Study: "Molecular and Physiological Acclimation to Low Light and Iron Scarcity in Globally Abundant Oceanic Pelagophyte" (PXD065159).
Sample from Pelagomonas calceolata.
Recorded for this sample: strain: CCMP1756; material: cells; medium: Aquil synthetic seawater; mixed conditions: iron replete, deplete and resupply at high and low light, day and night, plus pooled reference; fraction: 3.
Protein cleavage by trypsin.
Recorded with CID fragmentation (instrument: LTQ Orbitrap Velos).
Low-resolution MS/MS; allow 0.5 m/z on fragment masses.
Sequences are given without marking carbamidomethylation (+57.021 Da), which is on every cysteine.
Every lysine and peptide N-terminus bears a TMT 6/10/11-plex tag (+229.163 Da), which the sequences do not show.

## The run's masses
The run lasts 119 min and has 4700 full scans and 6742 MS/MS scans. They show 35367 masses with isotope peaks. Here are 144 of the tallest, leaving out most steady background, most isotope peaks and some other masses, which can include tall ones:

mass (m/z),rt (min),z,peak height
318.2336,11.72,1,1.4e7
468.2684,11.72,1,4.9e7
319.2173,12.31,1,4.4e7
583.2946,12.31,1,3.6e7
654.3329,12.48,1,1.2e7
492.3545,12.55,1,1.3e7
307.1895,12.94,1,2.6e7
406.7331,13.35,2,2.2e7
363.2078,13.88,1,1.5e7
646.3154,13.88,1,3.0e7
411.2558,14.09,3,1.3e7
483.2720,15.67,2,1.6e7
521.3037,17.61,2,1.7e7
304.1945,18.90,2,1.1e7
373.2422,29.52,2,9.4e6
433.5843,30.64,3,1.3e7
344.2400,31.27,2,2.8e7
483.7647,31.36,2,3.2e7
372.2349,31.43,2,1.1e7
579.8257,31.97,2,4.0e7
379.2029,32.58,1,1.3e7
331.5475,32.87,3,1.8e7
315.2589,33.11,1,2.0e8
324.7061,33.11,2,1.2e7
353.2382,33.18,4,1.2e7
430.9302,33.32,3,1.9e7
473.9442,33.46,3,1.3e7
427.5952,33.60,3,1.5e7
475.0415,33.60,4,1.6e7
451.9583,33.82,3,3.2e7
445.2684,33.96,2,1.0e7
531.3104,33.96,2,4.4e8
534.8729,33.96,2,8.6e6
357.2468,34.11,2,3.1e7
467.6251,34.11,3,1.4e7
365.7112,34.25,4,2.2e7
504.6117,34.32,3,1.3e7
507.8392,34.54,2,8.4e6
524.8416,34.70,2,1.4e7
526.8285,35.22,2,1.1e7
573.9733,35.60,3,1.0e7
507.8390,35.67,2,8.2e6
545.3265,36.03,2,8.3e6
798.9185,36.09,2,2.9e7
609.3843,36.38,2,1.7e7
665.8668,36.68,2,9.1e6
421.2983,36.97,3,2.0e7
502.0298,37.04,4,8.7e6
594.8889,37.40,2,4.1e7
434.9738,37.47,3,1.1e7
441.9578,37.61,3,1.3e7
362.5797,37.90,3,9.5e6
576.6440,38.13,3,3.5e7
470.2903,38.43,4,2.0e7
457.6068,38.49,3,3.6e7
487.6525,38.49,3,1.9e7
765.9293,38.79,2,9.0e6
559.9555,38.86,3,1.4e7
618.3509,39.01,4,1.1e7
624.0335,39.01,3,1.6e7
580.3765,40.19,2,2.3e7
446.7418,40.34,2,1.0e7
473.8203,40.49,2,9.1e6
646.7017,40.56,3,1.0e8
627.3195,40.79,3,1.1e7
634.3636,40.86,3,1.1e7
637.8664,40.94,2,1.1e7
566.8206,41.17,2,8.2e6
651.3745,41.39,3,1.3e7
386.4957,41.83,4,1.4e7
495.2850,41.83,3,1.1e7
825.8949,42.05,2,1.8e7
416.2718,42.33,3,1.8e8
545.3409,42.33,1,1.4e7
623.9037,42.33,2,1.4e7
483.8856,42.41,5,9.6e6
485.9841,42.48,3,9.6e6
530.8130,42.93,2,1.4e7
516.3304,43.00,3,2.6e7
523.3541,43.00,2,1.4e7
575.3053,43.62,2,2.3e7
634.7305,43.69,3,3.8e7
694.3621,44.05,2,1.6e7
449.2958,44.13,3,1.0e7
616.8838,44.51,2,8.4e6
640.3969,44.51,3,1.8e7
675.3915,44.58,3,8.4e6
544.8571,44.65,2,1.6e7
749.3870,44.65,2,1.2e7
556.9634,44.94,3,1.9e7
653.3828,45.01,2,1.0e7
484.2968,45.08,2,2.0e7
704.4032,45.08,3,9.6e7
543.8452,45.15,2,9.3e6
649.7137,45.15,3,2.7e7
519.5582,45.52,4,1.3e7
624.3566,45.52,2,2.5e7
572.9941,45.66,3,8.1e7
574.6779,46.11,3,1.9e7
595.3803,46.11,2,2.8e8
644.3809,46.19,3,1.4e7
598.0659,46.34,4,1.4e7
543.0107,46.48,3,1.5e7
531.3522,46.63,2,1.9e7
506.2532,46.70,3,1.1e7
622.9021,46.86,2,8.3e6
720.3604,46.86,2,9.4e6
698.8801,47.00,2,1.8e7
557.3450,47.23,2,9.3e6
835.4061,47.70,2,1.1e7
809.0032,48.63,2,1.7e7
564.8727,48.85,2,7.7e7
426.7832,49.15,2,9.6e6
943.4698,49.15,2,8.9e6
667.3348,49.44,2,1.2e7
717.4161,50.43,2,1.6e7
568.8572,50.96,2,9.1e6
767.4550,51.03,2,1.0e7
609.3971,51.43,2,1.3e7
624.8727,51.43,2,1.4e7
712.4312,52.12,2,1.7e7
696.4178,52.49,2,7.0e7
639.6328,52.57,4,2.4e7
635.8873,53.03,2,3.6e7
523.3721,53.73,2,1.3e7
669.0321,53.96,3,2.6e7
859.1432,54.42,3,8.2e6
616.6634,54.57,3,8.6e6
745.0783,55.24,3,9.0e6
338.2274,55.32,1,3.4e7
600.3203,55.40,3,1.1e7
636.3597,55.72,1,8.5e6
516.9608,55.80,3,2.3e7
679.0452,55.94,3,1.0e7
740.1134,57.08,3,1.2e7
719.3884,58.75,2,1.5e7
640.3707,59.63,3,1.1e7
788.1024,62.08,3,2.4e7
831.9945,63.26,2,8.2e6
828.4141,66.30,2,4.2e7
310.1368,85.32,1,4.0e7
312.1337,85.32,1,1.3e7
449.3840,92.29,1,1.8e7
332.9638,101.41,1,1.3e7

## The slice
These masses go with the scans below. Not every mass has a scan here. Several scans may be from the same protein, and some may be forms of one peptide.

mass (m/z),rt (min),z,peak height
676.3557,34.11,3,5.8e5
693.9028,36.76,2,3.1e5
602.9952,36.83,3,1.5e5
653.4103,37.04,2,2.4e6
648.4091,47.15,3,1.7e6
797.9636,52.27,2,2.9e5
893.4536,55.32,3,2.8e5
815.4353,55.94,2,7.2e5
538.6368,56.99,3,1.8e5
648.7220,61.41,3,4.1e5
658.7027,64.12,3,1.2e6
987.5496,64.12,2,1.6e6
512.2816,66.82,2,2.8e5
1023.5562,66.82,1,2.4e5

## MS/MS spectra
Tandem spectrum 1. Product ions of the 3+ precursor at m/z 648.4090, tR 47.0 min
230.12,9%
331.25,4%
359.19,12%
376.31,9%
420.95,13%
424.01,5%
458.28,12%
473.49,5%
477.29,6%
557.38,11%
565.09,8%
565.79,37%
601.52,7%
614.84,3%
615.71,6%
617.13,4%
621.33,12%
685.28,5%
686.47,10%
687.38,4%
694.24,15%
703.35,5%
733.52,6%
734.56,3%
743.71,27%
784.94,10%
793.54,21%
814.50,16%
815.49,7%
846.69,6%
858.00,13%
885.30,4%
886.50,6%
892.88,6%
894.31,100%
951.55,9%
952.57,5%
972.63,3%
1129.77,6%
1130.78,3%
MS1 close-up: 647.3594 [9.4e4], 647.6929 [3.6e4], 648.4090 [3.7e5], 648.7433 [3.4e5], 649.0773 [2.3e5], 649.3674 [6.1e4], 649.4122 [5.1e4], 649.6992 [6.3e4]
Ions assigned: 376.31 is y1, 733.52 is y2, 846.69 is y3, 424.01 is y3^2, 473.49 is y4^2, 1129.77 is y6, 565.79 is y6^2, 694.24 is y9^2, 743.71 is y10^2, 359.19 is b1, 458.28 is b2, 557.38 is b3, 686.47 is b4, 814.50 is b6, 784.94 is b11^2, 331.25 is a1, 687.38 is b4 iso1, 815.49 is b6 iso1, 1130.78 is y6 iso1
Suggested sequence: EVVEGAPSVLKK (confident, 99%)
Source protein: Large ribosomal subunit protein bL12 C-terminal domain-containing protein (PECAL_4P22490, A0A8J2X4X0)

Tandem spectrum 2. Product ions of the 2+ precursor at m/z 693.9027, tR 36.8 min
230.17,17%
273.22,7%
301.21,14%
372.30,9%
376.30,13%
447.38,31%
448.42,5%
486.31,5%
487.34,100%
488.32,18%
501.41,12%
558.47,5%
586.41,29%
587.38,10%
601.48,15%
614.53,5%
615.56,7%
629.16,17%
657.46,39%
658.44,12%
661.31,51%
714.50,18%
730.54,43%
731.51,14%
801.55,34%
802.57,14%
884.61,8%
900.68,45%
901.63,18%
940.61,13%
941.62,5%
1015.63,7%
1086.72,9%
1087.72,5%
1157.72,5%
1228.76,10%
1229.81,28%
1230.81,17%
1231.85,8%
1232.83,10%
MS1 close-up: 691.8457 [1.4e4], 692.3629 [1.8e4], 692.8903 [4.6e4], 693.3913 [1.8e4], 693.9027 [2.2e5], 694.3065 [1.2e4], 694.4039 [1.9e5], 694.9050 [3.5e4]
Ions assigned: 376.30 is y1, 447.38 is y2, 730.54 is y5, 801.55 is y6, 900.68 is y7, 1015.63 is y8, 1086.72 is y9, 301.21 is b1, 372.30 is b2, 487.34 is b3, 586.41 is b4, 657.46 is b5, 714.50 is b6, 940.61 is b8, 273.22 is a1, 448.42 is y2 iso1, 488.32 is b3 iso1, 587.38 is b4 iso1, 658.44 is b5 iso1, 731.51 is y5 iso1, 802.57 is y6 iso1, 901.63 is y7 iso1, 941.62 is b8 iso1, 1087.72 is y9 iso1
Suggested sequence: AADVAGPEAK (confident, 99%)
Source protein: Uncharacterized protein (PECAL_3P01980, A0A8J2WIR6)

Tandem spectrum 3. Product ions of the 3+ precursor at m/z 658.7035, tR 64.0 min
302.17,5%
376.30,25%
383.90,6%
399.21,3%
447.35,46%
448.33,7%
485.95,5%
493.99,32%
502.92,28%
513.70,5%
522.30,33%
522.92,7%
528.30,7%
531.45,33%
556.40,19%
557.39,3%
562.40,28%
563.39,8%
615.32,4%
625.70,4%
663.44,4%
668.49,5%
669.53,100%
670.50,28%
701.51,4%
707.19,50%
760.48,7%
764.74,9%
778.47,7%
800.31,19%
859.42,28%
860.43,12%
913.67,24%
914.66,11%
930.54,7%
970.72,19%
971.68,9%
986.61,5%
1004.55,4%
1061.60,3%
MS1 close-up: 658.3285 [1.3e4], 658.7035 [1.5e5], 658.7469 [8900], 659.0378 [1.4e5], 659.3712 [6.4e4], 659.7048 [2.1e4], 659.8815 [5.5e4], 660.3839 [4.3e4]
Ions assigned: 376.30 is y1, 447.35 is y2, 562.40 is y3, 663.44 is y4, 778.47 is y5, 1004.55 is y7, 502.92 is y7^2, 1061.60 is y8, 531.45 is y8^2, 556.40 is b3, 669.53 is b4, 913.67 is b6, 970.72 is b7, 485.95 is b7^2, 707.19 is b11^2, 764.74 is b12^2, 800.31 is b13^2, 760.48 is y5-H2O, 986.61 is y7-H2O, 493.99 is y7-H2O^2, 522.30 is y8-H2O^2, 448.33 is y2 iso1, 557.39 is b3 iso1, 563.39 is y3 iso1, 670.50 is b4 iso1, 914.66 is b6 iso1, 971.68 is b7 iso1
Suggested sequence: VLNIPFGPEDTDAK (confident, 99%)
Source protein: Uncharacterized protein (PECAL_5P20630, A0A8J2X2D1)

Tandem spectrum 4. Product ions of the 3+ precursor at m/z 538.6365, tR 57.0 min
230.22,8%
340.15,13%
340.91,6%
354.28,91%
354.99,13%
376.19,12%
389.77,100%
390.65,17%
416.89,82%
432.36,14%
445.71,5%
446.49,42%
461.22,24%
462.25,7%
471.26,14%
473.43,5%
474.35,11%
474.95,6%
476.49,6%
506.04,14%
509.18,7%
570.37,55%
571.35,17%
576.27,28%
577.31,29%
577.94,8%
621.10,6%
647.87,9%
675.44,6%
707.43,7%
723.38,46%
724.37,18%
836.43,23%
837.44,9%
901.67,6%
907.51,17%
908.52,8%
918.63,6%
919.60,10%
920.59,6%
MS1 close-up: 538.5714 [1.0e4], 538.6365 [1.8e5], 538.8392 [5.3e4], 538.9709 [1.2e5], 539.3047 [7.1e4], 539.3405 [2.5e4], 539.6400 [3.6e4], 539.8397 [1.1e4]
Ions assigned: 461.22 is y5, 576.27 is y6, 723.38 is y7, 836.43 is y8, 907.51 is y9, 471.26 is b2, 570.37 is b3, 707.43 is b4, 354.28 is b4^2, 389.77 is b5^2, 446.49 is b6^2, 577.31 is b8^2, 621.10 is b9^2, 462.25 is y5 iso1, 571.35 is b3 iso1, 724.37 is y7 iso1, 837.44 is y8 iso1, 908.52 is y9 iso1
Suggested sequence: QLVHALFDSAAGR (confident, 99%)
Source protein: 50S ribosomal protein L17 (PCAL00307_LOCUS22425, A0A7S4A8H1)

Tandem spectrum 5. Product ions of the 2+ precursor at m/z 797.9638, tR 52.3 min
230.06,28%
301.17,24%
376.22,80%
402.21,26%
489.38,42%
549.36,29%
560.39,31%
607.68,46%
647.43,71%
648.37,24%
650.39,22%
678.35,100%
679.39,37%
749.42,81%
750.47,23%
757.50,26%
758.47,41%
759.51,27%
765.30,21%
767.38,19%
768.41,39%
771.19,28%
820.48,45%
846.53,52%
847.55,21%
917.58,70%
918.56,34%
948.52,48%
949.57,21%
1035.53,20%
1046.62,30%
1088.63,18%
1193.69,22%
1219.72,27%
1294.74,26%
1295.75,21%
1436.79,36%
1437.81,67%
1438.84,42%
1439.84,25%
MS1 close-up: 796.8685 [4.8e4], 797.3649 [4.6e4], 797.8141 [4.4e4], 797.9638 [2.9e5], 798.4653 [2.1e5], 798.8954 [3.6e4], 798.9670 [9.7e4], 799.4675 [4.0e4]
Ions assigned: 376.22 is y1, 489.38 is y2, 560.39 is y3, 647.43 is y4, 846.53 is y6, 917.58 is y7, 1046.62 is y8, 1193.69 is y9, 1294.74 is y10, 301.17 is b1, 402.21 is b2, 549.36 is b3, 678.35 is b4, 749.42 is b5, 820.48 is b6, 948.52 is b7, 1035.53 is b8, 1219.72 is b10, 757.50 is y5-H2O, 758.47 is y5-NH3, 1088.63 is b9-H2O, 650.39 is a4, 648.37 is y4 iso1, 679.39 is b4 iso1, 750.47 is b5 iso1, 847.55 is y6 iso1, 918.56 is y7 iso1, 949.57 is b7 iso1, 1295.75 is y10 iso1
Suggested sequence: ATFEAAQSALK (confident, 99%)
Source protein: Cathepsin propeptide inhibitor domain-containing protein (PCAL00307_LOCUS8104, A0A7S4E6I3)

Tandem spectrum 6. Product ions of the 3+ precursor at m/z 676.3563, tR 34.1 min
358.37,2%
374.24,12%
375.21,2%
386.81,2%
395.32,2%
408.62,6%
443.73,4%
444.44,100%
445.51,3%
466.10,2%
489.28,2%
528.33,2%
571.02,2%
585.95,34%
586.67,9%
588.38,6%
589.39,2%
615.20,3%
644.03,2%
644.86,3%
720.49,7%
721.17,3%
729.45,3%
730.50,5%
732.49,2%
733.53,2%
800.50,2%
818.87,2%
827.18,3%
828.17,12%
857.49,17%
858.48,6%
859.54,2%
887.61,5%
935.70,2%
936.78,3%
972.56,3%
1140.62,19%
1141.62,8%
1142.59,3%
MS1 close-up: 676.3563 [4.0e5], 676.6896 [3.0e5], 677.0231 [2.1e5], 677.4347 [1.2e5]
Ions assigned: 374.24 is y4, 489.28 is y5, 588.38 is y6, 800.50 is y8, 857.49 is y9, 972.56 is y10, 1140.62 is y12, 571.02 is y12^2, 386.81 is b4^2, 887.61 is b5, 444.44 is b5^2, 585.95 is b8^2, 720.49 is b11^2, 375.21 is y4 iso1, 589.39 is y6 iso1, 858.48 is y9 iso1, 1141.62 is y12 iso1
Suggested sequence: KGAGDPADGPDVDAGAR (confident, 99%)
Source protein: Dynein regulatory complex protein 12 (PCAL00307_LOCUS16750, A0A7S4A257)

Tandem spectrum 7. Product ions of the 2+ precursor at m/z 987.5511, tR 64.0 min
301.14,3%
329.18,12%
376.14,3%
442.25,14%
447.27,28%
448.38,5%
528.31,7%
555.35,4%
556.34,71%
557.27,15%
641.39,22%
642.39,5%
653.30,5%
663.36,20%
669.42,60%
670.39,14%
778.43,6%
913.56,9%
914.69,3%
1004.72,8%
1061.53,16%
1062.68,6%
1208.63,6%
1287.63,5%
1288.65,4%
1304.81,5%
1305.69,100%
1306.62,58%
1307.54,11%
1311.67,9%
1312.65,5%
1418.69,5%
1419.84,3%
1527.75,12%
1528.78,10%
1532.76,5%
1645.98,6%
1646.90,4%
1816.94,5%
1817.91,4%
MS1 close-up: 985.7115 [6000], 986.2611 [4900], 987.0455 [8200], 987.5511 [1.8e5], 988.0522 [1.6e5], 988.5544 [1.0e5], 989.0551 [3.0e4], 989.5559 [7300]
The same neutral mass as scan 3, in a different charge state and at about the same time. The peaks in common include that scan's b3, b4, b6, y1, y2, y4, y5 and y8.
Ions assigned: 376.14 is y1, 447.27 is y2, 663.36 is y4, 778.43 is y5, 1061.53 is y8, 1208.63 is y9, 1305.69 is y10, 653.30 is y10^2, 1418.69 is y11, 1532.76 is y12, 1645.98 is y13, 329.18 is b1, 442.25 is b2, 556.34 is b3, 669.42 is b4, 913.56 is b6, 1311.67 is b10, 1527.75 is b12, 1287.63 is y10-H2O, 301.14 is a1, 528.31 is a3, 641.39 is a4, 448.38 is y2 iso1, 557.27 is b3 iso1, 670.39 is b4 iso1, 914.69 is b6 iso1, 1062.68 is y8 iso1, 1306.62 is y10 iso1, 1312.65 is b10 iso1, 1419.84 is y11 iso1, 1528.78 is b12 iso1, 1646.90 is y13 iso1
Suggested sequence: VLNIPFGPEDTDAK (confident, 99%)
Source protein: Uncharacterized protein (PECAL_5P20630, A0A8J2X2D1)

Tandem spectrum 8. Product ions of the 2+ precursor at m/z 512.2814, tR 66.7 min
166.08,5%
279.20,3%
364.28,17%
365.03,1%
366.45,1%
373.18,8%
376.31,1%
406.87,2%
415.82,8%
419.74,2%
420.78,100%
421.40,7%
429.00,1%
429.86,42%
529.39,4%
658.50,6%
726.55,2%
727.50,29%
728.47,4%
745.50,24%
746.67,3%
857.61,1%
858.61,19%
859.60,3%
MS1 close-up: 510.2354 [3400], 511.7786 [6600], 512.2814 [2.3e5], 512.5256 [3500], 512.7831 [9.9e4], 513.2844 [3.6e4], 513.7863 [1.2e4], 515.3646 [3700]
Ions assigned: 166.08 is y1, 279.20 is y2, 529.39 is b3, 658.50 is b4, 745.50 is b5, 858.61 is b6, 727.50 is b5-H2O, 728.47 is b5-H2O iso1, 746.67 is b5 iso1, 859.60 is b6 iso1
Suggested sequence: EAVESLF (confident, 99%)
Source protein: J domain-containing protein (PCAL00307_LOCUS17455, A0A7S4A3P1)

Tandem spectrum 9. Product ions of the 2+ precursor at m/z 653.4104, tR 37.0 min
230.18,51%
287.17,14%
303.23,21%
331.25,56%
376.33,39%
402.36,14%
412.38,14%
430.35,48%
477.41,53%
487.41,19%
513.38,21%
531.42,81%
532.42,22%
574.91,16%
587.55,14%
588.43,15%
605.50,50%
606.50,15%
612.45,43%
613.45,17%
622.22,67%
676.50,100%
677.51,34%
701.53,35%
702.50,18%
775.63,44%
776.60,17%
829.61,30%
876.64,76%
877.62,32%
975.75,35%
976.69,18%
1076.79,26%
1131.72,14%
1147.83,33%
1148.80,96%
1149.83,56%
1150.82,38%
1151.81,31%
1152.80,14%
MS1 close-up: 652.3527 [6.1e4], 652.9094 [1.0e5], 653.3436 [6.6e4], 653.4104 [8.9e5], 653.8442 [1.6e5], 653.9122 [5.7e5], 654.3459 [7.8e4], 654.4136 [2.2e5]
Ions assigned: 376.33 is y1, 477.41 is y2, 605.50 is y3, 676.50 is y4, 775.63 is y5, 876.64 is y6, 975.75 is y7, 331.25 is b1, 430.35 is b2, 531.42 is b3, 701.53 is b5, 829.61 is b6, 587.55 is y3-H2O, 588.43 is y3-NH3, 412.38 is b2-H2O, 513.38 is b3-H2O, 612.45 is b4-H2O, 303.23 is a1, 402.36 is a2, 532.42 is b3 iso1, 606.50 is y3 iso1, 613.45 is b4-H2O iso1, 677.51 is y4 iso1, 702.50 is b5 iso1, 776.60 is y5 iso1, 877.62 is y6 iso1, 976.69 is y7 iso1
Suggested sequence: TVTVAQTK (confident, 99%)
Source protein: J domain-containing protein (PCAL00307_LOCUS17455, A0A7S4A3P1)

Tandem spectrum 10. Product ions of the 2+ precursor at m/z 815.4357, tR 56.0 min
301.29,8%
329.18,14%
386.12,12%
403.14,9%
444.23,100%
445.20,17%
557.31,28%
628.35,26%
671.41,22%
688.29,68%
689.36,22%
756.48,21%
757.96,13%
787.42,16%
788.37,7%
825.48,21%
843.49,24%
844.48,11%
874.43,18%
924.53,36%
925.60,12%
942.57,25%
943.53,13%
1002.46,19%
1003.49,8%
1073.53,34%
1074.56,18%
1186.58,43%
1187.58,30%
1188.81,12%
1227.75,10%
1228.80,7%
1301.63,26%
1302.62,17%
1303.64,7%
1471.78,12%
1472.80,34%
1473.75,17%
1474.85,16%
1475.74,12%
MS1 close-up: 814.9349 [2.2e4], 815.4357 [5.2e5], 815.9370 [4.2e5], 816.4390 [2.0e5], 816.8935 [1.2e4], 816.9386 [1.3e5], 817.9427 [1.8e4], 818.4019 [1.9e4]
Ions assigned: 403.14 is y3, 688.29 is y6, 787.42 is y7, 874.43 is y8, 1002.46 is y9, 1073.53 is y10, 1186.58 is y11, 1301.63 is y12, 329.18 is b1, 444.23 is b2, 557.31 is b3, 628.35 is b4, 756.48 is b5, 843.49 is b6, 942.57 is b7, 1227.75 is b10, 386.12 is y3-NH3, 825.48 is b6-H2O, 924.53 is b7-H2O, 301.29 is a1, 445.20 is b2 iso1, 689.36 is y6 iso1, 788.37 is y7 iso1, 844.48 is b6 iso1, 925.60 is b7-H2O iso1, 943.53 is b7 iso1, 1003.49 is y9 iso1, 1074.56 is y10 iso1, 1187.58 is y11 iso1, 1228.80 is b10 iso1, 1302.62 is y12 iso1
Suggested sequence: VDIAQSVPGMPMR (confident, 99%)
Source protein: K Homology domain-containing protein (PECAL_6P08400, A0A8J2T296)

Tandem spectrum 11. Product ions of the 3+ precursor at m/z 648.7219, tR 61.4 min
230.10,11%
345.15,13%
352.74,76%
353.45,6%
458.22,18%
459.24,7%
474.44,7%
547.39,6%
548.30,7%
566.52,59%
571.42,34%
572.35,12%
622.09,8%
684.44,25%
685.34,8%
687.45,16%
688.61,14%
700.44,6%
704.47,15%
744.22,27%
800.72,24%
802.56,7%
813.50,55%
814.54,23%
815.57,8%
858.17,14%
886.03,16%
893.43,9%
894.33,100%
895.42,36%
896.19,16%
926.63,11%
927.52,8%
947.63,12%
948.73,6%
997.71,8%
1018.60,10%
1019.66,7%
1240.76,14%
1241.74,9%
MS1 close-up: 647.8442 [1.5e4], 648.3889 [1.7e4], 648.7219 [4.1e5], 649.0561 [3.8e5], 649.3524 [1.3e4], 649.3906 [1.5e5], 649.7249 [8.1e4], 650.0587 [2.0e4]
Ions assigned: 704.47 is y4, 352.74 is y4^2, 947.63 is y7, 474.44 is y7^2, 1018.60 is y8, 566.52 is y9^2, 744.22 is y12^2, 800.72 is y13^2, 345.15 is b1, 458.22 is b2, 571.42 is b3, 684.44 is b4, 813.50 is b5, 926.63 is b6, 997.71 is b7, 1240.76 is b10, 802.56 is y5-NH3, 622.09 is y10-H2O^2, 687.45 is y11^2 or y4-NH3, 459.24 is b2 iso1, 572.35 is b3 iso1, 685.34 is b4 iso1, 814.54 is b5 iso1, 927.52 is b6 iso1, 948.73 is y7 iso1, 1019.66 is y8 iso1, 1241.74 is b10 iso1
Suggested sequence: DLLIEIAGADATKR (confident, 99%)
Source protein: GUN4-like domain-containing protein (PECAL_2P19340, A0A8J2WUJ4)

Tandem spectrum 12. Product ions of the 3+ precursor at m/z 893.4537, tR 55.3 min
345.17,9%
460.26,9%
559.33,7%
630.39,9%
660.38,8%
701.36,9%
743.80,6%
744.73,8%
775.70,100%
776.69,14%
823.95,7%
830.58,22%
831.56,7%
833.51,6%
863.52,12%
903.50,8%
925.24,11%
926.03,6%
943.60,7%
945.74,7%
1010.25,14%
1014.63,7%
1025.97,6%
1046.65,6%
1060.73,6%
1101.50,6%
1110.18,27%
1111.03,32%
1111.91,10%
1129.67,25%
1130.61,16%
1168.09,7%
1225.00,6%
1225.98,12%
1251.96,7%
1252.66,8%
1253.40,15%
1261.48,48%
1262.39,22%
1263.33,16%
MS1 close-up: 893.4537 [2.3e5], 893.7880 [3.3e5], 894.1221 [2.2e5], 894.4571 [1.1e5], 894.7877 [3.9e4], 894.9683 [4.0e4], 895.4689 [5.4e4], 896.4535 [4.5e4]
Ions assigned: 460.26 is y3, 660.38 is y5, 903.50 is y7, 775.70 is y10^2, 925.24 is y13^2, 1060.73 is y16^2, 1111.03 is y17^2, 345.17 is b1, 559.33 is b3, 630.39 is b4, 701.36 is b5, 830.58 is b6, 943.60 is b7, 1014.63 is b8, 1129.67 is b9, 945.74 is b13^2, 1010.25 is b14^2, 1110.18 is b16^2, 1252.66 is b18^2, 831.56 is b6 iso1, 1130.61 is b9 iso1
Suggested sequence: DLTAAELADKCENEAEWVR (confident, 99%)
Source protein: 1-deoxy-D-xylulose 5-phosphate reductoisomerase, apicoplastic (PECAL_2P03710, A0A8J2SA06)

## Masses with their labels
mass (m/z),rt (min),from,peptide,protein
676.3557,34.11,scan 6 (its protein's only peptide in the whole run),KGAGDPADGPDVDAGAR,Dynein regulatory complex protein 12 (A0A7S4A257) (rests on one peptide)
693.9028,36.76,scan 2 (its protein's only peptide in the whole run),AADVAGPEAK,Uncharacterized protein (A0A8J2WIR6) (rests on one peptide)
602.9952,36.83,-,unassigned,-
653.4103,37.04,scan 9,TVTVAQTK,J domain-containing protein (A0A7S4A3P1)
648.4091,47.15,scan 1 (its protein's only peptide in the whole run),EVVEGAPSVLKK,Large ribosomal subunit protein bL12 C-terminal domain-containing protein (A0A8J2X4X0) (rests on one peptide)
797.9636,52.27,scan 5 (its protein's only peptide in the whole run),ATFEAAQSALK,Cathepsin propeptide inhibitor domain-containing protein (A0A7S4E6I3) (rests on one peptide)
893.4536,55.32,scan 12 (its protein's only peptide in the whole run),DLTAAELADKCENEAEWVR,"1-deoxy-D-xylulose 5-phosphate reductoisomerase, apicoplastic (A0A8J2SA06) (rests on one peptide)"
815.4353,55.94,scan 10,VDIAQSVPGMPMR,K Homology domain-containing protein (A0A8J2T296)
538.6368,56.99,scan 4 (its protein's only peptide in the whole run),QLVHALFDSAAGR,50S ribosomal protein L17 (A0A7S4A8H1) (rests on one peptide)
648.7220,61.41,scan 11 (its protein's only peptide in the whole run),DLLIEIAGADATKR,GUN4-like domain-containing protein (A0A8J2WUJ4) (rests on one peptide)
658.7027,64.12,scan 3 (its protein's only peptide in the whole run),VLNIPFGPEDTDAK,Uncharacterized protein (A0A8J2X2D1) (rests on one peptide)
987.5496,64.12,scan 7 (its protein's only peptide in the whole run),VLNIPFGPEDTDAK,Uncharacterized protein (A0A8J2X2D1) (rests on one peptide)
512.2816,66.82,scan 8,EAVESLF,J domain-containing protein (A0A7S4A3P1)
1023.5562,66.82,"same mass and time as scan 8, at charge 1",EAVESLF,J domain-containing protein (A0A7S4A3P1)

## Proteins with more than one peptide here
- Scans 8 and 9: 2 peptides of J domain-containing protein (PCAL00307_LOCUS17455, A0A7S4A3P1). These scans cover residues 434-441 and 486-492 of its 492 residues.